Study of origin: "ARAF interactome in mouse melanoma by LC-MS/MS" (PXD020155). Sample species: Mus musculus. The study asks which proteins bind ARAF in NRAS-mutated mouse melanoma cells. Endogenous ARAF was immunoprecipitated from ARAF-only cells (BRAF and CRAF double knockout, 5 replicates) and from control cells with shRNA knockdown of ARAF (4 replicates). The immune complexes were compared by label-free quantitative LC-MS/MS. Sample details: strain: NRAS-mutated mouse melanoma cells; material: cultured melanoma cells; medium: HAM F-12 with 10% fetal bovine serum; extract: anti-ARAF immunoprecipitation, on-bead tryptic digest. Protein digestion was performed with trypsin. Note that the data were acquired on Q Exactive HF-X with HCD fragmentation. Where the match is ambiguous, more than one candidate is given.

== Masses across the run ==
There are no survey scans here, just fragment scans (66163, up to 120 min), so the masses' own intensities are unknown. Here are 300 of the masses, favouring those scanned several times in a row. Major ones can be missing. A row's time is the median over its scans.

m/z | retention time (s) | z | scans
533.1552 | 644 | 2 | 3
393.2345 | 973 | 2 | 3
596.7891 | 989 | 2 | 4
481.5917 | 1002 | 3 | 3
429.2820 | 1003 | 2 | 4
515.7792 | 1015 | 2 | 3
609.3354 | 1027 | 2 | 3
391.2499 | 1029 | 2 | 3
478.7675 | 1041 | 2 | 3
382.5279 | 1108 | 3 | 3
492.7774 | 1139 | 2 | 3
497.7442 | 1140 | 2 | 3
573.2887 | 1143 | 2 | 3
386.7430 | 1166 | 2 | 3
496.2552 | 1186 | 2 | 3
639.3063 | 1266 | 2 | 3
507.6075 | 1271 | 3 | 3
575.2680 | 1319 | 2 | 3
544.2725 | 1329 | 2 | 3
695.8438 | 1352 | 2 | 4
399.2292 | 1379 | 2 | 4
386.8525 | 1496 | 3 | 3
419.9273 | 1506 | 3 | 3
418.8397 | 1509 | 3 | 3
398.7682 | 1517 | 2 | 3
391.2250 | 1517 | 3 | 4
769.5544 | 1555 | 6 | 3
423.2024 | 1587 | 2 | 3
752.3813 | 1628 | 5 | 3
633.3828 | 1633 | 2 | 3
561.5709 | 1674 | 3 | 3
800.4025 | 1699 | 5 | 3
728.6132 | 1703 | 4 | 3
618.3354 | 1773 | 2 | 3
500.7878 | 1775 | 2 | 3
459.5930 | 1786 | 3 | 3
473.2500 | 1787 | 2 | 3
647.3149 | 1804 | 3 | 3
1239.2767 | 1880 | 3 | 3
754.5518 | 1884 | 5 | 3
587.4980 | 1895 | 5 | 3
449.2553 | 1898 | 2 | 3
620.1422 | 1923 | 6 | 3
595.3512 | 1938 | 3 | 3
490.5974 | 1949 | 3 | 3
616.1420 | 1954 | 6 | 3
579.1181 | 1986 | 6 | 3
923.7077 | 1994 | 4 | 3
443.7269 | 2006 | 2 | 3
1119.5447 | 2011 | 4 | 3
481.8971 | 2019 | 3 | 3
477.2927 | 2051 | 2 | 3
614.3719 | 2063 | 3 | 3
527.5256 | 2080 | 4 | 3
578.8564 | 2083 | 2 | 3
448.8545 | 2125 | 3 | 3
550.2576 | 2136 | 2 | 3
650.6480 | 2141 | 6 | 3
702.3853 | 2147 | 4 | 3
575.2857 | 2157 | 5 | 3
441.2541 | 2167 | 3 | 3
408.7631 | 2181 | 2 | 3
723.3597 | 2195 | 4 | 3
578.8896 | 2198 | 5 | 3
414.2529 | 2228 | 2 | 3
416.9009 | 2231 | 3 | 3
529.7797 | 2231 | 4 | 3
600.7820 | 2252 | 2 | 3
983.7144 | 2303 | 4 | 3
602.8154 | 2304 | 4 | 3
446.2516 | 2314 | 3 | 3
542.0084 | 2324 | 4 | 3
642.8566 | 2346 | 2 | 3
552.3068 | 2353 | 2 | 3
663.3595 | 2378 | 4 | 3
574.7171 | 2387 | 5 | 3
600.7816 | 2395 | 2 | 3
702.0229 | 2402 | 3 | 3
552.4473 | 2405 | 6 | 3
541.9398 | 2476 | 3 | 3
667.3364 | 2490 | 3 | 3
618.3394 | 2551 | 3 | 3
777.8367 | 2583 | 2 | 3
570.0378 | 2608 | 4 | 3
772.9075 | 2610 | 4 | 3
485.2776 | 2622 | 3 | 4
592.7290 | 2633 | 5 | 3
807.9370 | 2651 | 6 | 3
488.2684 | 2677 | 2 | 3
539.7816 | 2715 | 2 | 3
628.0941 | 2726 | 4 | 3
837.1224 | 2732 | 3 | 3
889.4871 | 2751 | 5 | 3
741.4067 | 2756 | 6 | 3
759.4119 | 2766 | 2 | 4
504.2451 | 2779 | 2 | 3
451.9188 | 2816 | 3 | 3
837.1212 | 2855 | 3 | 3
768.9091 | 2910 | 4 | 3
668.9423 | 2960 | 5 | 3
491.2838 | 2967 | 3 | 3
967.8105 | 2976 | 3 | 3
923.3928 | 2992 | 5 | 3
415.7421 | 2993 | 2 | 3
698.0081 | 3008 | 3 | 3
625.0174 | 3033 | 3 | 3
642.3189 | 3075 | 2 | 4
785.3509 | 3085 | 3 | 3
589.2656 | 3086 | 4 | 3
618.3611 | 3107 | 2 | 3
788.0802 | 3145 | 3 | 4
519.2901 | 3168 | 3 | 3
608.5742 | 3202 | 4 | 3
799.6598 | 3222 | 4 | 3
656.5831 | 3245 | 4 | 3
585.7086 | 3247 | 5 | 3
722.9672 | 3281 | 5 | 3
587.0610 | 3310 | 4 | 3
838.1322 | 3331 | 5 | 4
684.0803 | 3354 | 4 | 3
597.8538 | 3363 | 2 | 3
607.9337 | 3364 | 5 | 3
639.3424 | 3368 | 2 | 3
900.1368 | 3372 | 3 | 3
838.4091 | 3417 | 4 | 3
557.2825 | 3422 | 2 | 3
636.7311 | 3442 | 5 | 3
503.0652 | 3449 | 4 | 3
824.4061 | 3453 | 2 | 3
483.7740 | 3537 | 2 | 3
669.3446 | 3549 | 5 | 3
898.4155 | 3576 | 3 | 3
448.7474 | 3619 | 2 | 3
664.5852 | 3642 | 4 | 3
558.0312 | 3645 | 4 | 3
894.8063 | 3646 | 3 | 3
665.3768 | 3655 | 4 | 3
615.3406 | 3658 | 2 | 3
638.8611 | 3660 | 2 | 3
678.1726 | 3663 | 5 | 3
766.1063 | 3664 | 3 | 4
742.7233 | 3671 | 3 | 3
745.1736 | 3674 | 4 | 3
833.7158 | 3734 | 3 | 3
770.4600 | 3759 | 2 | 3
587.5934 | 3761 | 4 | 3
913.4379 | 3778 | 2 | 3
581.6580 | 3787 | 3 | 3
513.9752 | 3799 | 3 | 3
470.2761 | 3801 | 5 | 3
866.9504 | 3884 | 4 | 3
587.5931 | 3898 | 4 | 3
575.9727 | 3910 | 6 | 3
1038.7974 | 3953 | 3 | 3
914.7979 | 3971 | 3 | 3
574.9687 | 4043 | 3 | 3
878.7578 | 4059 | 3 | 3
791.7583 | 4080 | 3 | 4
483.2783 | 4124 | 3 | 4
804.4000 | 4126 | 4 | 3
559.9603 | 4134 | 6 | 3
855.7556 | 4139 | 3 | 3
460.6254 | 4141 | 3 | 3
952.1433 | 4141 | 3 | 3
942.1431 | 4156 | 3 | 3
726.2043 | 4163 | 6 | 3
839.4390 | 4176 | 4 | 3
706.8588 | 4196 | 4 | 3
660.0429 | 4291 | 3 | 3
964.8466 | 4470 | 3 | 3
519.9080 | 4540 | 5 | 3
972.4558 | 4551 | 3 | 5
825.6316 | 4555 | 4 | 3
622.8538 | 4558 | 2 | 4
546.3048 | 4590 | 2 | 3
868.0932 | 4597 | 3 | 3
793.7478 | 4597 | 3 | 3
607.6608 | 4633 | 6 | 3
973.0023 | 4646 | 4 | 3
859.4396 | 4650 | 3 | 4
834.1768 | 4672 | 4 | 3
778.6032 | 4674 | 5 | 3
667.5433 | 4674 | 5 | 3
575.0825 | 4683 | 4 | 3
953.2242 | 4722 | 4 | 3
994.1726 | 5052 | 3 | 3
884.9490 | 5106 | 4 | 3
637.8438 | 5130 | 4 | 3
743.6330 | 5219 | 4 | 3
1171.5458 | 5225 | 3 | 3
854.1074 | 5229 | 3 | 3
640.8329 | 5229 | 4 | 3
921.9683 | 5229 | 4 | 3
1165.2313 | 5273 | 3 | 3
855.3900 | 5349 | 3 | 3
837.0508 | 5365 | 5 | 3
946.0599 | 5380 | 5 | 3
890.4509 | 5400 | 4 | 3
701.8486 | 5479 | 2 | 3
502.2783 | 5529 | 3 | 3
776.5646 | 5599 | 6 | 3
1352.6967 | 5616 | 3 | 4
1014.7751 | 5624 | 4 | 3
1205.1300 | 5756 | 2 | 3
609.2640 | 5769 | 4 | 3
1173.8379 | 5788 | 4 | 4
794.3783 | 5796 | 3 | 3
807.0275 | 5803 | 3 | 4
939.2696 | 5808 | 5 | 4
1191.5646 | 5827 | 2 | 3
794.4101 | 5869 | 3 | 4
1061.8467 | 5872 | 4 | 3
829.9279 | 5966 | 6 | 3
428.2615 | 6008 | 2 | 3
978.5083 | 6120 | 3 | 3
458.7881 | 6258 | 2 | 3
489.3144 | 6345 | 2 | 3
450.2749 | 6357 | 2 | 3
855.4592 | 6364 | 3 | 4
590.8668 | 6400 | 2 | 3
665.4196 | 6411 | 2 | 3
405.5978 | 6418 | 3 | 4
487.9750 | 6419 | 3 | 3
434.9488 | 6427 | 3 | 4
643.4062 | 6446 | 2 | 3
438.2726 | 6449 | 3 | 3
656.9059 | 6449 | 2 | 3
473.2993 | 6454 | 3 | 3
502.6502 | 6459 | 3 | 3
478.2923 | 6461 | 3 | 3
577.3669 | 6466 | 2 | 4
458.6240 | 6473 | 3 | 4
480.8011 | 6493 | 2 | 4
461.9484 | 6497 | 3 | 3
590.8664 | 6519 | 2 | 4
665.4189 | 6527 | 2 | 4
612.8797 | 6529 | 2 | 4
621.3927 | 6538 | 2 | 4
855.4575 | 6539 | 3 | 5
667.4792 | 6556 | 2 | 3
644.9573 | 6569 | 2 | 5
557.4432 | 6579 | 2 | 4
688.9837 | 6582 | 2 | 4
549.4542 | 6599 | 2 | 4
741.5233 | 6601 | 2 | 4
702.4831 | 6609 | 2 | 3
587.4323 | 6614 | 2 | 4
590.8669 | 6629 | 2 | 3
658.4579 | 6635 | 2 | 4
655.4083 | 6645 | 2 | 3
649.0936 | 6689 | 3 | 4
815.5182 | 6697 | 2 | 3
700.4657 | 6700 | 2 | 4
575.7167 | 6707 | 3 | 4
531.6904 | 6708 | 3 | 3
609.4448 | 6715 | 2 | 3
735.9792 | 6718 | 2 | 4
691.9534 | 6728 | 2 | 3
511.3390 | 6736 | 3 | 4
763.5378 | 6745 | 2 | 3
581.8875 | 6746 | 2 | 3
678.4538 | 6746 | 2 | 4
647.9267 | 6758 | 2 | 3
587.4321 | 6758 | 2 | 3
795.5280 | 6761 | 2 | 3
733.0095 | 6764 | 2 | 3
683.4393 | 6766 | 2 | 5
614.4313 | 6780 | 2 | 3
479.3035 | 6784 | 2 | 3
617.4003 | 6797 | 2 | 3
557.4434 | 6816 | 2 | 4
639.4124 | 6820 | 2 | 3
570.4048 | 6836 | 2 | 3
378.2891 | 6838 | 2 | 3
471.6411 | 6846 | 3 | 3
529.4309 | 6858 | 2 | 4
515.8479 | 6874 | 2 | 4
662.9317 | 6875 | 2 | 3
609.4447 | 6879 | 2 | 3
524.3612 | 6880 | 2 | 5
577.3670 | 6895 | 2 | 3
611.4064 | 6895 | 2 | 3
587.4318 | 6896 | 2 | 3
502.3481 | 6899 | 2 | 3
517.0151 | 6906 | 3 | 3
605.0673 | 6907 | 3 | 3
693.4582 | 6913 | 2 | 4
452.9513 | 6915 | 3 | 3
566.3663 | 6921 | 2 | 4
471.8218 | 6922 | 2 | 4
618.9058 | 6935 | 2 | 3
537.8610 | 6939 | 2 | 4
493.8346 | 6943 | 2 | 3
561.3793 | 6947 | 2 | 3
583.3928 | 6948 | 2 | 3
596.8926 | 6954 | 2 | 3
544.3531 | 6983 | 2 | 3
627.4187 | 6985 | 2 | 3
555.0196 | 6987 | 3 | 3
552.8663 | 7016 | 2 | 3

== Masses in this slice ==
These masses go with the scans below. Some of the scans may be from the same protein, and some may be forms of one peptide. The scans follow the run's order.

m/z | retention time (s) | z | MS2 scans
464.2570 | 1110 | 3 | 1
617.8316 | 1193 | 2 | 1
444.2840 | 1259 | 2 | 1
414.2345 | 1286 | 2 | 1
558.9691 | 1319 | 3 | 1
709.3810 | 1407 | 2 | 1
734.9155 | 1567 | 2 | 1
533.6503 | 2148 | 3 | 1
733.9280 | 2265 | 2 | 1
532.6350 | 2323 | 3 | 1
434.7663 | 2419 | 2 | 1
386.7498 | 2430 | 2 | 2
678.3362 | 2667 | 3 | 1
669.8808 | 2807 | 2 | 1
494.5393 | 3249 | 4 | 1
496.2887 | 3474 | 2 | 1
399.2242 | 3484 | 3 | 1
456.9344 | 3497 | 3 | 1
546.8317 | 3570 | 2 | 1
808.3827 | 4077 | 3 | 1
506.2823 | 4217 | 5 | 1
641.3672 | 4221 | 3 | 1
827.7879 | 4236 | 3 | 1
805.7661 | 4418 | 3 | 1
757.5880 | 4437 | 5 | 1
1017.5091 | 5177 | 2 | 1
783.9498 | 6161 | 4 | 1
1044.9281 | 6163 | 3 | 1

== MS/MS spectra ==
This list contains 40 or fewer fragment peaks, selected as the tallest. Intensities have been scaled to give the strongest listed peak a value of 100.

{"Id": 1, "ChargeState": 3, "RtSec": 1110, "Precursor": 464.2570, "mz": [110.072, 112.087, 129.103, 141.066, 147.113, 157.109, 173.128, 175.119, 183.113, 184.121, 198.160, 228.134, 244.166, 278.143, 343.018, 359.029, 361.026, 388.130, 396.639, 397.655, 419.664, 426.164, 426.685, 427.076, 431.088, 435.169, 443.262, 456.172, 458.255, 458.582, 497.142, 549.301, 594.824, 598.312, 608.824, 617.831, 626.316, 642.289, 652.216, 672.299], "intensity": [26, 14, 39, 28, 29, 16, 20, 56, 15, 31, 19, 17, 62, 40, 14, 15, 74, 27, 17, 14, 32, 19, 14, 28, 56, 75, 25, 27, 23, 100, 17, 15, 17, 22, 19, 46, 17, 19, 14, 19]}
Putative peptide: RHFNAPSHIRR - high
Source protein: Large ribosomal subunit protein uL24 (Rpl26, P61255)
Labelled peaks:
  458.582 p-NH3^3
  175.119 y1
  617.831 y10^2
  278.143 b4^2
  110.072 Imm-H
  458.255 p-H2O^3
  608.824 b10^2
  626.316 b5
  157.109 y1-H2O
  549.301 y9^2
  112.087 Imm-R-NH3

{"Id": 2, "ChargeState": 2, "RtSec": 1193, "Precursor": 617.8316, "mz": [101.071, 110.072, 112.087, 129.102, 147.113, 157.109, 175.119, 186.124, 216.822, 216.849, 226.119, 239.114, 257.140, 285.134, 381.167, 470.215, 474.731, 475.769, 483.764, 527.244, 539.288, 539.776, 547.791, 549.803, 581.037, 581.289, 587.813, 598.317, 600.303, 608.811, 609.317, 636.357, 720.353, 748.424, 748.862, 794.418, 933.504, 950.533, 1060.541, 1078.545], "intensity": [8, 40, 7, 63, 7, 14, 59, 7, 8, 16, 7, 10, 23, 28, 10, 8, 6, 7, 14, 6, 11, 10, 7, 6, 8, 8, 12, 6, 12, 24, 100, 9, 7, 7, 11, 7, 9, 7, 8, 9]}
Putative peptide: HFNAPSHIRR - fairly high
Source protein: Large ribosomal subunit protein uL24 (Rpl26, P61255)
Labelled peaks:
  609.317 p-NH3^2
  175.119 y1
  110.072 Imm-H
  285.134 b2
  257.140 a2
  157.109 y1-H2O
  381.167 b3-H2O
  933.504 y8-NH3
  1060.541 b9
  470.215 b4
  475.769 y8^2
  112.087 Imm-R-NH3
  748.424 y6-NH3
  950.533 y8

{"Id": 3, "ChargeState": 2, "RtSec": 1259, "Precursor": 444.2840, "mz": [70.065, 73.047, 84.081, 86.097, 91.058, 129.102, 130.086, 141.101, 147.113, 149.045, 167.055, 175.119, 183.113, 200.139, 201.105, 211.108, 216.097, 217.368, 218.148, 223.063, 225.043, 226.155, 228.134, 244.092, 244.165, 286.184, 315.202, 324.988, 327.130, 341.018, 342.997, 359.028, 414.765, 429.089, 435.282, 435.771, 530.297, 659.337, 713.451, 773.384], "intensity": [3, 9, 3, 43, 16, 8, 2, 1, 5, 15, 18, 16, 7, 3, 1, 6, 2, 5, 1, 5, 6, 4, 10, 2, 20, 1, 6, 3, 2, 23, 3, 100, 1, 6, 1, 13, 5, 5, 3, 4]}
Putative peptide: RMLAIKR - low
Source protein: Large ribosomal subunit protein eL42 (Rpl36a, P83882), if the peptide is right
Labelled peaks:
  86.097 Imm-L/I
  175.119 y1
  435.771 p-NH3^2
  713.451 b6
  84.081 Imm-K-NH3
  435.282 p-H2O^2
  286.184 y2-NH3
Probable second peptide in the scan: LNESQAPK, charge 2, m/z 443.73; its peaks: y1 147.113, b2 228.134, y2 244.165, y3 315.202, y5 530.297, y6 659.337, y7 773.384

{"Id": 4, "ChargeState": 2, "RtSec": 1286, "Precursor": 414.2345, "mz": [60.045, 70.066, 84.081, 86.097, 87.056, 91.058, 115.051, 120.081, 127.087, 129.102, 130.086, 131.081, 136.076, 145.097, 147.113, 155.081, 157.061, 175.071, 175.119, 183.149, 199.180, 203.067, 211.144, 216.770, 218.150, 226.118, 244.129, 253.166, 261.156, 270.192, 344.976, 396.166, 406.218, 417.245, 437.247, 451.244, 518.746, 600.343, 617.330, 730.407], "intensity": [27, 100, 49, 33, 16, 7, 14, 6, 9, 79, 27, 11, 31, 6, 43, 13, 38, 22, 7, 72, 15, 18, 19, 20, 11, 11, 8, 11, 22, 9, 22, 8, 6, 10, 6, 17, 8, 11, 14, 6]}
Putative peptide: LPAQEAAK - fairly high
Source protein: LHFPL tetraspan subfamily member 5 protein (Lhfpl5, Q4KL25) (or a close relative)
Labelled peaks:
  70.066 Imm-P
  129.102 y1-H2O
  183.149 a2
  84.081 Imm-K-NH3
  147.113 y1
  86.097 Imm-L/I
  130.086 y1-NH3
  211.144 b2
  617.330 y6
  218.150 y2

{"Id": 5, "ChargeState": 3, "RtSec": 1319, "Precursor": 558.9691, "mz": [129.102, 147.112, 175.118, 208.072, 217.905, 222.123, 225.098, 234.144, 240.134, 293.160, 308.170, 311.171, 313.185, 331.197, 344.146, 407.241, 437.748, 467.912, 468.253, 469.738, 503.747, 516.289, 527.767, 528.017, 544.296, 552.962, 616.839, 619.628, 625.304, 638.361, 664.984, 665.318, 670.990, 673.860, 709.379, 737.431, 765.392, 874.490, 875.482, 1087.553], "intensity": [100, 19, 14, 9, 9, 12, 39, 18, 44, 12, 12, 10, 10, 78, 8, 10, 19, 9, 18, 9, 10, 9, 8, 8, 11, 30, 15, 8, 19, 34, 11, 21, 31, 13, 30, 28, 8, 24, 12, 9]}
Putative peptide: EKANGTTVHVGIHPSK - high
Source protein: Large ribosomal subunit protein uL24 (Rpl26, P61255)
Labelled peaks:
  129.102 y1-H2O
  331.197 y3
  240.134 b2-H2O
  638.361 y6
  552.962 p-H2O^3
  709.379 y14^2
  737.431 y7
  874.490 y8
  437.748 y8^2
  147.112 y1
  468.253 y4
  234.144 y2
  616.839 y12^2
  673.860 y13^2
  308.170 internal GIH
  313.185 y3-H2O
  407.241 internal HVGI
  311.171 b3-H2O
  469.738 b9^2

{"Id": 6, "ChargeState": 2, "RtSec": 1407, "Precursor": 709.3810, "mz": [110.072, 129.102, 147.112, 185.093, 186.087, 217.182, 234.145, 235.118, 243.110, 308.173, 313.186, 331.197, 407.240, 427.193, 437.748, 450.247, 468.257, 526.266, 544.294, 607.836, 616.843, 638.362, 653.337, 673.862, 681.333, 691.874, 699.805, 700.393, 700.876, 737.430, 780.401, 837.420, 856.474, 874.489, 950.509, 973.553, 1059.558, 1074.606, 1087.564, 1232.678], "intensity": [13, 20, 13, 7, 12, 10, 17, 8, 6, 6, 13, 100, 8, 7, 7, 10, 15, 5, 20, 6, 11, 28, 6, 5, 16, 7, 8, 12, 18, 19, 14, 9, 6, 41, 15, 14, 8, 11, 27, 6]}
Against scan 5, this peptide measures about 257.14 Da lighter. The peaks in common include scan 5's y3, y4, y6, y7, y8, y8^2, y12^2 and y13^2.
Putative peptide: ANGTTVHVGIHPSK - high
Source protein: Large ribosomal subunit protein uL24 (Rpl26, P61255)
Labelled peaks:
  331.197 y3
  874.489 y8
  638.362 y6
  1087.564 b11
  129.102 y1-H2O
  737.430 y7
  234.145 y2
  681.333 b7
  950.509 b10
  468.257 y4
  973.553 y9
  780.401 b8
  313.186 y3-H2O
  147.112 y1
  110.072 Imm-H
  186.087 b2
  1074.606 y10
  616.843 y12^2
  450.247 y4-H2O
  837.420 b9
  235.118 internal HP
  407.240 internal HVGI
  185.093 internal PS
  437.748 y8^2
  427.193 b5-H2O
  308.173 internal GIH
  1232.678 y12
  243.110 b3
  856.474 y8-H2O
  607.836 y12-H2O^2
  653.337 a7
  673.862 y13^2
  526.266 b6-H2O

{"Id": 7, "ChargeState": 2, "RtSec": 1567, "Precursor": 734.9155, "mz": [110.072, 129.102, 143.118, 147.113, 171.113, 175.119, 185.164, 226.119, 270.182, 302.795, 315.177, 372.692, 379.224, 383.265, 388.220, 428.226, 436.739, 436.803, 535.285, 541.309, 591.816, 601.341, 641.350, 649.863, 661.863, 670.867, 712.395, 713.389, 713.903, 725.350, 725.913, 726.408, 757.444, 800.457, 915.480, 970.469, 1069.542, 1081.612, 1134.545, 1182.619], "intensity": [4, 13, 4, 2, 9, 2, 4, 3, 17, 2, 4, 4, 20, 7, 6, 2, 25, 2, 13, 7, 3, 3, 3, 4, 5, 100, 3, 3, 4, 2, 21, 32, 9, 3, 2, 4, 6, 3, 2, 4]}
Putative peptide: AVVIVDDRGRPSGK - high
Source protein: Non-POU domain-containing octamer-binding protein (Nono, Q99K48)
Labelled peaks:
  726.408 p-NH3^2
  436.739 y8^2
  725.913 p-H2O^2
  379.224 y7^2
  270.182 b3
  129.102 y1-H2O
  171.113 b2
  757.444 y7
  541.309 b10^2
  383.265 b4
  388.220 y4
  1069.542 y10-NH3
  661.863 b13^2
  970.469 y9-NH3
  649.863 y12^2
  143.118 a2
  1182.619 y11-NH3
  641.350 y12-NH3^2
  601.341 y6
  591.816 y11-NH3^2
  1081.612 b10
  712.395 b7
  428.226 y8-NH3^2
  147.113 y1

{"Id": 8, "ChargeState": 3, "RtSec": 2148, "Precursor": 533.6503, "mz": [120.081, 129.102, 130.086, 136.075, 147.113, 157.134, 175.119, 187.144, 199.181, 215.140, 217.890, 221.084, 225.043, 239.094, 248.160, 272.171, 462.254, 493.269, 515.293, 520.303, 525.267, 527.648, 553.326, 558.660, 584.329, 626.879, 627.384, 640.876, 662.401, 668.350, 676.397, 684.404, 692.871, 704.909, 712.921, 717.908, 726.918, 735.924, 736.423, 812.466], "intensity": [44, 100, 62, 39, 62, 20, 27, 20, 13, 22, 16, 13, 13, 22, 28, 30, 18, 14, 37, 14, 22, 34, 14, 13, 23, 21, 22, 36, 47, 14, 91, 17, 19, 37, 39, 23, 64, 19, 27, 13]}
Putative peptide: ALRTLEQARQLATK - high
Source protein: Microtubule-actin cross-linking factor 1, isoforms 6/7 (Macf1, Q69ZZ9)
Labelled peaks:
  129.102 y1-H2O
  676.397 b12^2
  726.918 b13^2
  147.113 y1
  130.086 y1-NH3
  640.876 b11^2
  527.648 p-H2O^3
  248.160 y2
  584.329 b10^2
  717.908 b13-H2O^2
  215.140 internal TL
  157.134 a2
  187.144 internal TL-CO
  684.404 b6
  520.303 b9^2
  812.466 b7

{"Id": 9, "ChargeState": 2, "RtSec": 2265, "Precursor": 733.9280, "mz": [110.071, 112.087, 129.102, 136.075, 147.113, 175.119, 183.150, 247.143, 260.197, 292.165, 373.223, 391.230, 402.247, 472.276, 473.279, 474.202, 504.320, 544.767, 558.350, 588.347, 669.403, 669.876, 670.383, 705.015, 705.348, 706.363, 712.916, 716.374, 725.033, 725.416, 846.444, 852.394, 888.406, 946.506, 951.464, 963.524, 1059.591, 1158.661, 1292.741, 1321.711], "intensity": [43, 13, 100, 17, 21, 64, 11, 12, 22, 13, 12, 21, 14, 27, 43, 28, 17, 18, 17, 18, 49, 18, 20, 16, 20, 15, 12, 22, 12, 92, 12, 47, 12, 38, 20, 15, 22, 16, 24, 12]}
Putative peptide: KYVIYIERVQR - high
Source protein: Large ribosomal subunit protein uL24 (Rpl26, P61255)
Labelled peaks:
  725.416 p-NH3^2
  175.119 y1
  946.506 y7-NH3
  1292.741 b10
  1059.591 y8-NH3
  391.230 b3
  670.383 y10^2 13C
  588.347 y9^2
  669.876 y10^2
  136.075 Imm-Y
  558.350 y4
  504.320 b4
  1158.661 y9-NH3
  963.524 y7
  402.247 y3
  292.165 b2
  112.087 Imm-R-NH3
  1321.711 y10-NH3
  373.223 b3-H2O

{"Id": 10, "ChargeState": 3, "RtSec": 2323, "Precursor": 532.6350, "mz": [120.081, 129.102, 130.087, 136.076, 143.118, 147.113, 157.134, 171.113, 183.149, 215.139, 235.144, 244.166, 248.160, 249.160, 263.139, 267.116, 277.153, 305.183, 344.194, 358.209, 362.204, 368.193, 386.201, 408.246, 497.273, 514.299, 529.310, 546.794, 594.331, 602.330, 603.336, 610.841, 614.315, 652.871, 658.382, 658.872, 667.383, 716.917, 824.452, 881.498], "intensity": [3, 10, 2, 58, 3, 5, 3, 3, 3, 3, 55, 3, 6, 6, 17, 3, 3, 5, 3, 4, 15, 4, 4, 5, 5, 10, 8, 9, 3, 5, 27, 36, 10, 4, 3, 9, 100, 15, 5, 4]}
Putative peptide: YVIYIERVQREK - high
Source protein: Large ribosomal subunit protein uL24 (Rpl26, P61255)
Labelled peaks:
  667.383 y10^2
  136.076 Imm-Y
  235.144 a2
  610.841 y9^2
  263.139 b2
  716.917 y11^2
  129.102 y1-H2O
  658.872 y10-NH3^2
  529.310 y8^2
  249.160 internal IY-CO
  147.113 y1
  408.246 y6^2
  602.330 y9-NH3^2
  358.209 b3-H2O
  658.382 y10-H2O^2
  277.153 internal IY
  130.087 y1-NH3

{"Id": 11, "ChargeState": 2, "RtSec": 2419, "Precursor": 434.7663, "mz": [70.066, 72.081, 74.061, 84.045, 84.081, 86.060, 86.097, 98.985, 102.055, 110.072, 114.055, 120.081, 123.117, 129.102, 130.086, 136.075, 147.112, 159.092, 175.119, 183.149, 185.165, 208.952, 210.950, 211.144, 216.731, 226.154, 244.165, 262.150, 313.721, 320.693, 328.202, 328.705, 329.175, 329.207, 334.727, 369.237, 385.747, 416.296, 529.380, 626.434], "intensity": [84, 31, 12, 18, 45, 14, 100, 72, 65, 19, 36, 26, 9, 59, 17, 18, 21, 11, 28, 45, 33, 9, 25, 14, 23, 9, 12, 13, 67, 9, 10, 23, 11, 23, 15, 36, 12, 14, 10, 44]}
Putative peptide: (ac)-AEPLLRK - high
Source protein: Rho GTPase-activating protein SYDE1 (Syde1, Q9DBZ9)
Labelled peaks:
  86.097 Imm-L/I
  70.066 Imm-P
  313.721 y5^2
  102.055 Imm-E
  129.102 y1-H2O
  84.081 Imm-K-NH3
  626.434 y5
  114.055 b1
  369.237 y6-H2O^2
  147.112 y1
  84.045 Imm-E-H2O
  130.086 y1-NH3
  86.060 a1
  416.296 y3
  529.380 y4

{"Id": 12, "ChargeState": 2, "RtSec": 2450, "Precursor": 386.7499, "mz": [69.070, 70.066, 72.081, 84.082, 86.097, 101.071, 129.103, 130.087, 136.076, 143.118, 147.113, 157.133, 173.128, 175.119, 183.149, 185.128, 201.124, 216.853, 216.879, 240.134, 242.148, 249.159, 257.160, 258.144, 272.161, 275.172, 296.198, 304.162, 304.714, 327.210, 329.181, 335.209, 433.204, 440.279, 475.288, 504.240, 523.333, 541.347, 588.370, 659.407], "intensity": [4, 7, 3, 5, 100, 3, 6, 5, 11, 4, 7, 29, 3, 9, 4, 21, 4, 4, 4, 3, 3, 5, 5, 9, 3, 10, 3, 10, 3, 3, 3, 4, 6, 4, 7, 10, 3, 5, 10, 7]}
Putative peptide: IALSIQK - fairly high
Source protein: Protein Smaug homolog 2 (Samd4b, Q80XS6)
Labelled peaks:
  86.097 Imm-L/I
  157.133 a2
  185.128 b2
  588.370 y5
  275.172 y2
  258.144 y2-NH3
  147.113 y1
  659.407 y6
  475.288 y4
  129.103 y1-H2O
  84.082 Imm-K-NH3
  130.087 y1-NH3
  257.160 y2-H2O
  201.124 internal LS
  173.128 internal LS-CO
  242.148 internal IQ
  272.161 internal ALS
  101.071 Imm-Q
  329.181 internal SIQ

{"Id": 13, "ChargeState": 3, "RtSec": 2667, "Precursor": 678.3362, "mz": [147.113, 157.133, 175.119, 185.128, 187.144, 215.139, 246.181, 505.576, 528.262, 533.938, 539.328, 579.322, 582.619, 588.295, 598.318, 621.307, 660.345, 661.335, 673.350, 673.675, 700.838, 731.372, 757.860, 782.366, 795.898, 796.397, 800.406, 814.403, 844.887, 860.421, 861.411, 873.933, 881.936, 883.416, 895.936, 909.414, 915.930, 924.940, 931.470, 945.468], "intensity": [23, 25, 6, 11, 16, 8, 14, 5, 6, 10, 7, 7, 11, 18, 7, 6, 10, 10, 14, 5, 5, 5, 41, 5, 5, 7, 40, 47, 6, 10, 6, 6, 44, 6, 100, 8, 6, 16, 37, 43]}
Putative peptide: ALEEEIENHATDVHQAVK - fairly high
Source protein: Microtubule-actin cross-linking factor 1, isoforms 6/7 (Macf1, Q69ZZ9)
Labelled peaks:
  157.133 a2
  147.113 y1
  924.940 y16^2
  246.181 y2
  185.128 b2
  860.421 y15^2
  796.397 y14^2 13C
  915.930 y16-H2O^2
  731.372 y13^2
  795.898 y14^2

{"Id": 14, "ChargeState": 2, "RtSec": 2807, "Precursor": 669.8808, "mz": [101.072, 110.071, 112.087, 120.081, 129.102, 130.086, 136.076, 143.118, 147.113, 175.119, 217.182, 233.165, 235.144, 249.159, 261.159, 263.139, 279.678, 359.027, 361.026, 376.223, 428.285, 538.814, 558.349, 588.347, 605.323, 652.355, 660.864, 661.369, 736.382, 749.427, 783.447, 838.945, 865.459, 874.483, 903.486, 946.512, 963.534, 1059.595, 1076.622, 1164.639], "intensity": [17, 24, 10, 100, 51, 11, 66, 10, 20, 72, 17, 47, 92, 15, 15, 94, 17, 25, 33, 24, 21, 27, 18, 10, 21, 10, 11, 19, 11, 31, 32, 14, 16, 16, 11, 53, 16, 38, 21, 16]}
Against scan 9, this peptide measures about 128.09 Da lighter. The peaks in common include scan 9's y1, y4, y7 and y9^2. Shifted by that mass: scan 9's b3 to 263.139 (b2 here), b4 to 376.223 (b3 here), b10 to 1164.639 (b9 here).
Putative peptide: YVIYIERVQR - high
Source protein: Large ribosomal subunit protein uL24 (Rpl26, P61255)
Labelled peaks:
  263.139 b2
  235.144 a2
  175.119 y1
  136.076 Imm-Y
  946.512 y7-NH3
  1059.595 y8-NH3
  783.447 y6-NH3
  538.814 y8^2
  376.223 b3
  1076.622 y8
  661.369 p-NH3^2
  558.349 y4
  101.072 Imm-Q
  963.534 y7
  1164.639 b9
  588.347 y9^2
  112.087 Imm-R-NH3

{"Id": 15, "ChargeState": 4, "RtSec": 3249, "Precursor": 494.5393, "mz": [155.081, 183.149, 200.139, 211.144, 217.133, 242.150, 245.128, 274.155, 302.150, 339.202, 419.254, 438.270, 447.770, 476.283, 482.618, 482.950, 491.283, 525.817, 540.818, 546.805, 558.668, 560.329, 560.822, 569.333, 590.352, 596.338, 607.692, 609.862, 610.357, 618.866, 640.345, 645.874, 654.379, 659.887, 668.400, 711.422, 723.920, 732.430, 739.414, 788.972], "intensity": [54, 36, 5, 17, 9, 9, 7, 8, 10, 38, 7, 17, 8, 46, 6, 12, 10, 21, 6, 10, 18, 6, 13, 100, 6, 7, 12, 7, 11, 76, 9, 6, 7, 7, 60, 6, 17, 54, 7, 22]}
Putative peptide: LLAEIGAVTLVSAPRPDPR - low
Source protein: tRNA-splicing endonuclease subunit Sen34 (Tsen34, Q8BMZ5), if the peptide is right
Labelled peaks:
  668.400 b7
  640.345 y5
  654.379 y12^2
  596.338 y11-NH3^2
  645.874 y12-NH3^2

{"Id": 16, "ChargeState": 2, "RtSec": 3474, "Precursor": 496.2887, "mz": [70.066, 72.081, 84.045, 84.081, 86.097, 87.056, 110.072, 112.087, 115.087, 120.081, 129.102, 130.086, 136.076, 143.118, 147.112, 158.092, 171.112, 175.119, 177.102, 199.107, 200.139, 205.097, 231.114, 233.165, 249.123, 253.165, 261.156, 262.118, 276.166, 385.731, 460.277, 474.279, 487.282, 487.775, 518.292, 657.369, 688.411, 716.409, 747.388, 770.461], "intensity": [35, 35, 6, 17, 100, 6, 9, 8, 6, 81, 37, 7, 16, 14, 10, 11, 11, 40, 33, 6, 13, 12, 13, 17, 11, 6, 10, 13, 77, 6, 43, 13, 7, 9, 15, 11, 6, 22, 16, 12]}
Putative peptide: GFIRLETR - fairly high
Source protein: Non-POU domain-containing octamer-binding protein (Nono, Q99K48)
Labelled peaks:
  86.097 Imm-L/I
  120.081 Imm-F
  276.166 y2
  175.119 y1
  177.102 a2
  716.409 b6
  518.292 y4
  474.279 b4
  205.097 b2
  158.092 y1-NH3
  657.369 y5-NH3
  487.775 p-NH3^2
  112.087 Imm-R-NH3
  487.282 p-H2O^2
  688.411 a6
  385.731 y6-NH3^2
  84.045 Imm-E-H2O

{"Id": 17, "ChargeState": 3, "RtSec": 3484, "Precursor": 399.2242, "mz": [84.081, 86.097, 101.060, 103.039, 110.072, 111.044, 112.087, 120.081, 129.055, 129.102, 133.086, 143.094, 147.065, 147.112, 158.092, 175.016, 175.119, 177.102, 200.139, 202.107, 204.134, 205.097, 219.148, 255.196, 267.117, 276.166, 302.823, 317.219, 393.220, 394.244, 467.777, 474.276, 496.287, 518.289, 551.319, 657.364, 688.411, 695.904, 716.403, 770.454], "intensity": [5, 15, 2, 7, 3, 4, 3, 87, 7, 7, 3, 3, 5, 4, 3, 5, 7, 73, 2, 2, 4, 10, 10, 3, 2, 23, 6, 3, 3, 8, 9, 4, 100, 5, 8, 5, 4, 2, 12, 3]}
Against scan 16, this peptide measures about 204.09 Da heavier. Recurring here: that scan's b2, y1, y2 and y4.
Putative peptide: GFGFIRLETR - high
Source protein: Non-POU domain-containing octamer-binding protein (Nono, Q99K48)
Labelled peaks:
  496.287 y8^2
  120.081 Imm-F
  177.102 a2
  276.166 y2
  86.097 Imm-L/I
  205.097 b2
  467.777 y7^2
  394.244 y6^2
  175.119 y1
  518.289 y4
  657.364 y5-NH3
  393.220 p-H2O^3
  112.087 Imm-R-NH3
  770.454 y6-NH3
  158.092 y1-NH3

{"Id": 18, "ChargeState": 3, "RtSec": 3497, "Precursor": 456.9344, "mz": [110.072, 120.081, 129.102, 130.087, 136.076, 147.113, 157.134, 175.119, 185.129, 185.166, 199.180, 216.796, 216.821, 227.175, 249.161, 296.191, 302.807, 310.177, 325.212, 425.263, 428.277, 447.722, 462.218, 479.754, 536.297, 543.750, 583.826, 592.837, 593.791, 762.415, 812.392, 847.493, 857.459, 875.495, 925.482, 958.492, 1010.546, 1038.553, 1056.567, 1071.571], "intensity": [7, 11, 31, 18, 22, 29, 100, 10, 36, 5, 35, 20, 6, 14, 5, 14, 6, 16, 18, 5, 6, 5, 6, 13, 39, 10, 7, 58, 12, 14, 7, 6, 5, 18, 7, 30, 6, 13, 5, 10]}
Putative peptide: ALLLTDRYLYK - high
Source protein: Unconventional myosin-Ig (Myo1g, Q5SUA5)
Labelled peaks:
  157.134 a2
  592.837 y9^2
  536.297 y8^2
  185.129 b2
  199.180 internal LL-CO
  129.102 y1-H2O
  958.492 y7
  147.113 y1
  136.076 Imm-Y
  130.087 y1-NH3
  310.177 y2
  227.175 internal LL
  479.754 y7^2
  1071.571 y8
  583.826 y9-H2O^2
  857.459 y6

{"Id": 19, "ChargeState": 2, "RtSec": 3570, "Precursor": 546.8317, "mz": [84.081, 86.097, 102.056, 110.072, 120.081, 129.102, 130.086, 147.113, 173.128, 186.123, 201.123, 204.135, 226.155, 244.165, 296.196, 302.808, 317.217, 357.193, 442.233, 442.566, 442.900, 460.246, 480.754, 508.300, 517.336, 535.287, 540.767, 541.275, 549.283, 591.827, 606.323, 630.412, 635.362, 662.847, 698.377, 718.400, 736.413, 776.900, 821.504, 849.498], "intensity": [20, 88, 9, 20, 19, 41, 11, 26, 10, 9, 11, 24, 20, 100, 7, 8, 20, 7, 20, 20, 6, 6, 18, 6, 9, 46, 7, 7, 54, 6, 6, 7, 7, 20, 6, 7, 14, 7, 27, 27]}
Putative peptide: RIAFFTLPK - high
Source protein: Regulator of nonsense transcripts 1 (Upf1, Q9EPU0)
Labelled peaks:
  244.165 y2
  86.097 Imm-L/I
  129.102 y1-H2O
  849.498 b7
  821.504 a7
  147.113 y1
  226.155 y2-H2O
  84.081 Imm-K-NH3
  120.081 Imm-F
  736.413 b6
  130.086 y1-NH3
  718.400 b6-H2O
  635.362 b5

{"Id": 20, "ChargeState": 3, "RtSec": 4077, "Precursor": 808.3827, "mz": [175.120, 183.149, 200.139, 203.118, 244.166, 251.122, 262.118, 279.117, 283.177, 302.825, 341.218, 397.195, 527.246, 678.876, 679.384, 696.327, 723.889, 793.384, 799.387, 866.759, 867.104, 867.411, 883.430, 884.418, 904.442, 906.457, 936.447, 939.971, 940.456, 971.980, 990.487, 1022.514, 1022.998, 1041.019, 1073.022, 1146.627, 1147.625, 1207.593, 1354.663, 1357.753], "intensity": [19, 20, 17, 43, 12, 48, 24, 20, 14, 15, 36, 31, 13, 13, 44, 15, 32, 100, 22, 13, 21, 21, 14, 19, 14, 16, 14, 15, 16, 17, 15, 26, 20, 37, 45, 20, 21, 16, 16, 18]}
Putative peptide: FMTTAM(ox)YDAREAIIPGSVYDR - fairly high
Source protein: Regulator of nonsense transcripts 1 (Upf1, Q9EPU0)
Labelled peaks:
  793.384 y7
  251.122 a2
  1073.022 y19^2
  1041.019 y19-CH4SO^2
  723.889 y13^2
  397.195 y7^2
  1022.514 y18^2
  279.117 b2
  175.120 y1
  884.418 b16-NH3^2
  971.980 y17^2
  906.457 y8
  939.971 y17-CH4SO^2
  696.327 y6
  936.447 b17^2

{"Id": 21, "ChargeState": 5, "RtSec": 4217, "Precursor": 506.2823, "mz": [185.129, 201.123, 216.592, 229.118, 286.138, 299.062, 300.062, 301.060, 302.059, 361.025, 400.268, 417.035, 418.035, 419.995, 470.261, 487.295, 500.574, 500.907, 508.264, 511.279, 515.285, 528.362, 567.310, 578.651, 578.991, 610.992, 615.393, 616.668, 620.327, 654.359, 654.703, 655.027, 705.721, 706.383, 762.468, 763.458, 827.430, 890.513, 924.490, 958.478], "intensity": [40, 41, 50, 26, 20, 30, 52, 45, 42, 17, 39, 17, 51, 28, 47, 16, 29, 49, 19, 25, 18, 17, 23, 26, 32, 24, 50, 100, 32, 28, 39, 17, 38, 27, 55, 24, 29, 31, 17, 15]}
Putative peptide: ALVEGPLNNLRESLMQFSKPRK - high
Source protein: Regulator of nonsense transcripts 1 (Upf1, Q9EPU0)
Labelled peaks:
  616.668 y15^3
  762.468 y6
  615.393 y5
  470.261 b5
  201.123 internal SL
  185.129 b2
  400.268 y3
  705.721 y18^3
  890.513 y7
  654.359 y16^3
  578.651 y14^3
  229.118 internal VE
  511.279 y8^2
  567.310 b6
  286.138 internal VEG
  924.490 y15^2
  528.362 y4

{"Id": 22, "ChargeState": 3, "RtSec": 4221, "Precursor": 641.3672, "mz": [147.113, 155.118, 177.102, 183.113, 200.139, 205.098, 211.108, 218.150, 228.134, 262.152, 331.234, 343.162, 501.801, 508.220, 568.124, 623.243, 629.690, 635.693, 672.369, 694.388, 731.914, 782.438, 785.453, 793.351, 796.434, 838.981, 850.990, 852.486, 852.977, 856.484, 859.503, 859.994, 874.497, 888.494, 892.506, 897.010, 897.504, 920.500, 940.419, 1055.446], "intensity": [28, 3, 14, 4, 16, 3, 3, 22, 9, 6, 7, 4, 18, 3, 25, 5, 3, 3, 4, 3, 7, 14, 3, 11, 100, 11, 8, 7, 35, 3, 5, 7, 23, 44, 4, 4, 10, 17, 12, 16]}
Putative peptide: GFGFIRLETRTLAEIAK - fairly high
Source protein: Non-POU domain-containing octamer-binding protein (Nono, Q99K48)
Labelled peaks:
  796.434 b14^2
  888.494 b16^2
  852.977 b15^2
  147.113 y1
  218.150 y2
  501.801 y9^2
  920.500 b8
  200.139 y2-H2O
  177.102 a2
  850.990 y15-NH3^2
  731.914 b13^2
  331.234 y3
  859.503 y15^2
  892.506 a8
  205.098 b2
  635.693 p-NH3^3

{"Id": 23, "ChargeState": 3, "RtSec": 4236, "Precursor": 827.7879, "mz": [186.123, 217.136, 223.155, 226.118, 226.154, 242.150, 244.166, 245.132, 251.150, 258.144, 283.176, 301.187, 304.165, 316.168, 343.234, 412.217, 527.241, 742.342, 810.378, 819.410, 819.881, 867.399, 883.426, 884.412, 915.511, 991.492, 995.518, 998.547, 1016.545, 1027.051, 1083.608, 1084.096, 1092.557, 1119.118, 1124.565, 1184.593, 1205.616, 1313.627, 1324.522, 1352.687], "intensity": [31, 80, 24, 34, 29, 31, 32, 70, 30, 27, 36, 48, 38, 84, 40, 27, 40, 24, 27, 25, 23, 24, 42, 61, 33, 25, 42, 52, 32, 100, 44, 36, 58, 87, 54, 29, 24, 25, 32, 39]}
Putative peptide: LMALGPIRLEQDQTTAQLQVQK - low
Source protein: Microtubule-actin cross-linking factor 1, isoforms 6/7 (Macf1, Q69ZZ9), if the peptide is right
Labelled peaks:
  1027.051 y18^2
  1119.118 y20^2
  316.168 b3
  217.136 a2
  245.132 b2
  998.547 y17^2
  1083.608 y19^2
  915.511 y8
  242.150 internal ALG
  258.144 y2-NH3

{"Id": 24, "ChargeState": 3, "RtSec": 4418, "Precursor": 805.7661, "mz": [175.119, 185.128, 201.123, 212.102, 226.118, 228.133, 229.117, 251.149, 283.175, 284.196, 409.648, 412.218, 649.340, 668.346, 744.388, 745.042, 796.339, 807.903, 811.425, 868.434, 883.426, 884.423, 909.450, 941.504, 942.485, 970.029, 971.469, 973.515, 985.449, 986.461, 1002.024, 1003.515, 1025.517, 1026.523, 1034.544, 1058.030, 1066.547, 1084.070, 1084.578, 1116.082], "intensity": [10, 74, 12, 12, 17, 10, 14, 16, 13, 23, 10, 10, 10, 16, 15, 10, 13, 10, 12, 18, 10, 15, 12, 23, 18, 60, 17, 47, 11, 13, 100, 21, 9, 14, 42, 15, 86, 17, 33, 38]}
Putative peptide: ALVEGPLNNLRESLM(ox)QFSKPR - fairly high
Source protein: Regulator of nonsense transcripts 1 (Upf1, Q9EPU0)
Labelled peaks:
  1002.024 y17^2
  1066.547 y18^2
  185.128 b2
  970.029 y17-CH4SO^2
  973.515 y16^2
  1034.544 y18-CH4SO^2
  1116.082 y19^2
  284.196 b3
  744.388 y19^3
  1058.030 y18-NH3^2
  229.117 internal VE
  909.450 y7
  201.123 internal SL
  811.425 y13^2
  228.133 internal LN
  175.119 y1

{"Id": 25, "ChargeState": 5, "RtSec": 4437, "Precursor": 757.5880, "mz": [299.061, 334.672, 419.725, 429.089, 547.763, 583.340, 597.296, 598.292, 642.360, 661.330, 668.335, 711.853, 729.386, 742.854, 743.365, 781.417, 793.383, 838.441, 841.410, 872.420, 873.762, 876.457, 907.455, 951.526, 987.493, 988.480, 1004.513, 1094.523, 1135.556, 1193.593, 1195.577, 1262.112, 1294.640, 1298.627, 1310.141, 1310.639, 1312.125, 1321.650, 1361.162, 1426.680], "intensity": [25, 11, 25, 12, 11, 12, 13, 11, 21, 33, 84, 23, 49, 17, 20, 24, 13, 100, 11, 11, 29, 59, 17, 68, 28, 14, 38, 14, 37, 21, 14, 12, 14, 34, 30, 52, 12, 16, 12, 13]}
Putative peptide: AGAKPDQIGIITPYEGQRSYLVQYMQFSGSLHTK - fairly high
Source protein: Regulator of nonsense transcripts 1 (Upf1, Q9EPU0)
Labelled peaks:
  838.441 b9
  668.335 b7
  951.526 b10
  876.457 y8
  1310.639 y22^2 13C
  729.386 y7
  1004.513 y9
  1135.556 y10
  1298.627 y11
  1310.141 y22^2
  873.762 y22^3
  987.493 y9-NH3
  419.725 b9^2
  781.417 b8
  642.360 y6
  1426.680 y12
  583.340 b12^2
  841.410 y21^3
  334.672 b7^2

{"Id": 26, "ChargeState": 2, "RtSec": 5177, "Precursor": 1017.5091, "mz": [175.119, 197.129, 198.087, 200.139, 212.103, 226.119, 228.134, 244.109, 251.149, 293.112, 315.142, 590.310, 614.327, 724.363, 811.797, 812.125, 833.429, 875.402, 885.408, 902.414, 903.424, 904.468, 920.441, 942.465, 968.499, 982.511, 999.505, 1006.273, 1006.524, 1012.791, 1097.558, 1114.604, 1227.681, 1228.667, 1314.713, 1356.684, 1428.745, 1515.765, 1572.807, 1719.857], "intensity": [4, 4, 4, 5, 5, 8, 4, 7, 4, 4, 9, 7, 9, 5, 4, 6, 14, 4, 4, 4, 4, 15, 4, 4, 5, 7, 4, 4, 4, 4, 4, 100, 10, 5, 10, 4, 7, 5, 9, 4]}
Putative peptide: GWAFGSNSLPIAGSVGMGVAR - fairly high
Source protein: Protein Smaug homolog 2 (Samd4b, Q80XS6)
Labelled peaks:
  1114.604 y12
  904.468 y10
  833.429 y9
  1227.681 y13
  1314.713 y14
  315.142 b3
  1572.807 y17
  590.310 y6
  244.109 b2
  1428.745 y15
  1515.765 y16
  920.441 b9
  903.424 b9-H2O 13C
  175.119 y1
  902.414 b9-H2O
  228.134 internal GVA
  1719.857 y18
  1097.558 y12-NH3

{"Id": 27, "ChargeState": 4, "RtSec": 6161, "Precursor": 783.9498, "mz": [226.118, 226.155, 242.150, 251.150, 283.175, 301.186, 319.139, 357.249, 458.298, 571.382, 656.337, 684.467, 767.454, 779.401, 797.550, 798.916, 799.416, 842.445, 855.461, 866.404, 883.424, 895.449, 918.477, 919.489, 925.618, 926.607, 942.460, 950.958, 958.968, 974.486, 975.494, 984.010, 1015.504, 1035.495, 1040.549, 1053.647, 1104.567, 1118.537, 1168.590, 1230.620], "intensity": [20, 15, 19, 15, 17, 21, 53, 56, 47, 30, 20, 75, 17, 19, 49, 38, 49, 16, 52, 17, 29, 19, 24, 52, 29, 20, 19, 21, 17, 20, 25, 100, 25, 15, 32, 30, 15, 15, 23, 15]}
Putative peptide: SLEKDVLEGGNLRNALQELQQIIITPIK - fairly high
Source protein: a variant or close relative of Protein Smaug homolog 2 (Samd4b, Q80XS6)
Labelled peaks:
  984.010 b18^2
  684.467 y6
  357.249 y3
  919.489 b17^2
  855.461 b16^2
  799.416 b15^2 13C
  797.550 y7
  458.298 y4
  798.916 b15^2
  1040.549 b19^2
  1053.647 y9
  571.382 y5
  925.618 y8
  975.494 b18-NH3^2
  656.337 b18^3
  779.401 b21^3
  242.150 internal LQ
  1104.567 b20^2

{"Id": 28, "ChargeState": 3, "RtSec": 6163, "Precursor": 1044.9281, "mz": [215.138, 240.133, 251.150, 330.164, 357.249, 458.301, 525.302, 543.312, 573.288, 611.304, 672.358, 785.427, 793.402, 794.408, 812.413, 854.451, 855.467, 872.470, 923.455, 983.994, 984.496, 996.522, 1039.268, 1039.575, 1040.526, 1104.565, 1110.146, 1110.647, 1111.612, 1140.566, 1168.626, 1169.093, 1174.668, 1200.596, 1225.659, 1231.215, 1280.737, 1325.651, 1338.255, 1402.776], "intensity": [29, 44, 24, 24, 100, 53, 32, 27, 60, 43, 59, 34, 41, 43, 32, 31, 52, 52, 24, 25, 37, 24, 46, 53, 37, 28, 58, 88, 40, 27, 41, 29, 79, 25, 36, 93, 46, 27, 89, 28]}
Same neutral mass as scan 27, at another charge and at about the same time. The peaks in common include that scan's b16^2, b18^2, b20^2, y3 and y4.
Putative peptide: SLEKDVLEGGNLRNALQELQQIIITPIK - fairly high
Source protein: a variant or close relative of Protein Smaug homolog 2 (Samd4b, Q80XS6)
Labelled peaks:
  357.249 y3
  1231.215 y22^2
  1338.255 b24^2
  1110.647 y20^2 13C
  1174.668 y21^2
  573.288 b5
  672.358 b6
  1110.146 y20^2
  458.301 y4
  855.467 b16^2
  1039.268 p-NH3^3
  1280.737 y23^2
  1168.626 b21^2
  984.496 b18^2 13C
  785.427 b7
  215.138 internal IT
  1104.565 b20^2
  983.994 b18^2
  330.164 b3

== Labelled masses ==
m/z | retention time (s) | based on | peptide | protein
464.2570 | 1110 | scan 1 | RHFNAPSHIRR | Rpl26
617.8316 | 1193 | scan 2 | HFNAPSHIRR | Rpl26
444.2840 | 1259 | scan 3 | RMLAIKR (uncertain) | Rpl36a, if the peptide is right
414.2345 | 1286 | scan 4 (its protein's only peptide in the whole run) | LPAQEAAK | Lhfpl5 (or a close relative) (rests on one peptide)
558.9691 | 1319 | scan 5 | EKANGTTVHVGIHPSK | Rpl26
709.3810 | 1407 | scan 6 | ANGTTVHVGIHPSK | Rpl26
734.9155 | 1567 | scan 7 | AVVIVDDRGRPSGK | Nono
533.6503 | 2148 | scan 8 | ALRTLEQARQLATK | Macf1
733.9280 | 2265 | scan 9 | KYVIYIERVQR | Rpl26
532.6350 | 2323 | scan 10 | YVIYIERVQREK | Rpl26
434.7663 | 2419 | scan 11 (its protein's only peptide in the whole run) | (ac)-AEPLLRK | Syde1 (rests on one peptide)
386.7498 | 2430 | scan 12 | IALSIQK | Samd4b
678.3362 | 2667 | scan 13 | ALEEEIENHATDVHQAVK | Macf1
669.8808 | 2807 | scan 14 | YVIYIERVQR | Rpl26
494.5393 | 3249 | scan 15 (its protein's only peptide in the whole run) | LLAEIGAVTLVSAPRPDPR (uncertain) | Tsen34, if the peptide is right (rests on one peptide)
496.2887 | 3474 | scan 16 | GFIRLETR | Nono
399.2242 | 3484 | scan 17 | GFGFIRLETR | Nono
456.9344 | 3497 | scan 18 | ALLLTDRYLYK | Myo1g
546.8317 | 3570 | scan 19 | RIAFFTLPK | Upf1
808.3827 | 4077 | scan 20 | FMTTAM(ox)YDAREAIIPGSVYDR | Upf1
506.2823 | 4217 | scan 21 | ALVEGPLNNLRESLMQFSKPRK | Upf1
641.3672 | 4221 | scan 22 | GFGFIRLETRTLAEIAK | Nono
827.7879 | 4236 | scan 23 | LMALGPIRLEQDQTTAQLQVQK (uncertain) | Macf1, if the peptide is right
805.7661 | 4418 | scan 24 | ALVEGPLNNLRESLM(ox)QFSKPR | Upf1
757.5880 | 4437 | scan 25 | AGAKPDQIGIITPYEGQRSYLVQYMQFSGSLHTK | Upf1
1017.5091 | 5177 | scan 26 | GWAFGSNSLPIAGSVGMGVAR | Samd4b
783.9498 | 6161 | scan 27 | SLEKDVLEGGNLRNALQELQQIIITPIK | a variant or close relative of Samd4b
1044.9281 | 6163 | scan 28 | SLEKDVLEGGNLRNALQELQQIIITPIK | a variant or close relative of Samd4b

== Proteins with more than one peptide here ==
- Scans 1, 2, 5, 6, 9, 10 and 14: 7 peptides of Large ribosomal subunit protein uL24 (Rpl26, P61255). These scans cover residues 17-27 and 77-103 of its 145 residues.
- Scans 7, 16, 17 and 22: 4 peptides of Non-POU domain-containing octamer-binding protein (Nono, Q99K48). These scans cover residues 112-128 and 179-192 of its 473 residues.
- Scans 8 and 13: 2 peptides of Microtubule-actin cross-linking factor 1, isoforms 6/7 (Macf1, Q69ZZ9). These scans cover residues 1311-1328 and 1475-1488 of its 3305 residues. Scan 23 may belong here too.
- Scans 12, 26, 27 and 28: 3 peptides of Protein Smaug homolog 2 (Samd4b, Q80XS6) or of its close relatives.
- Scans 19, 20, 21, 24 and 25: 5 peptides of Regulator of nonsense transcripts 1 (Upf1, Q9EPU0). These scans cover residues 336-344, 789-822, 903-924 and 935-955 of its 1124 residues.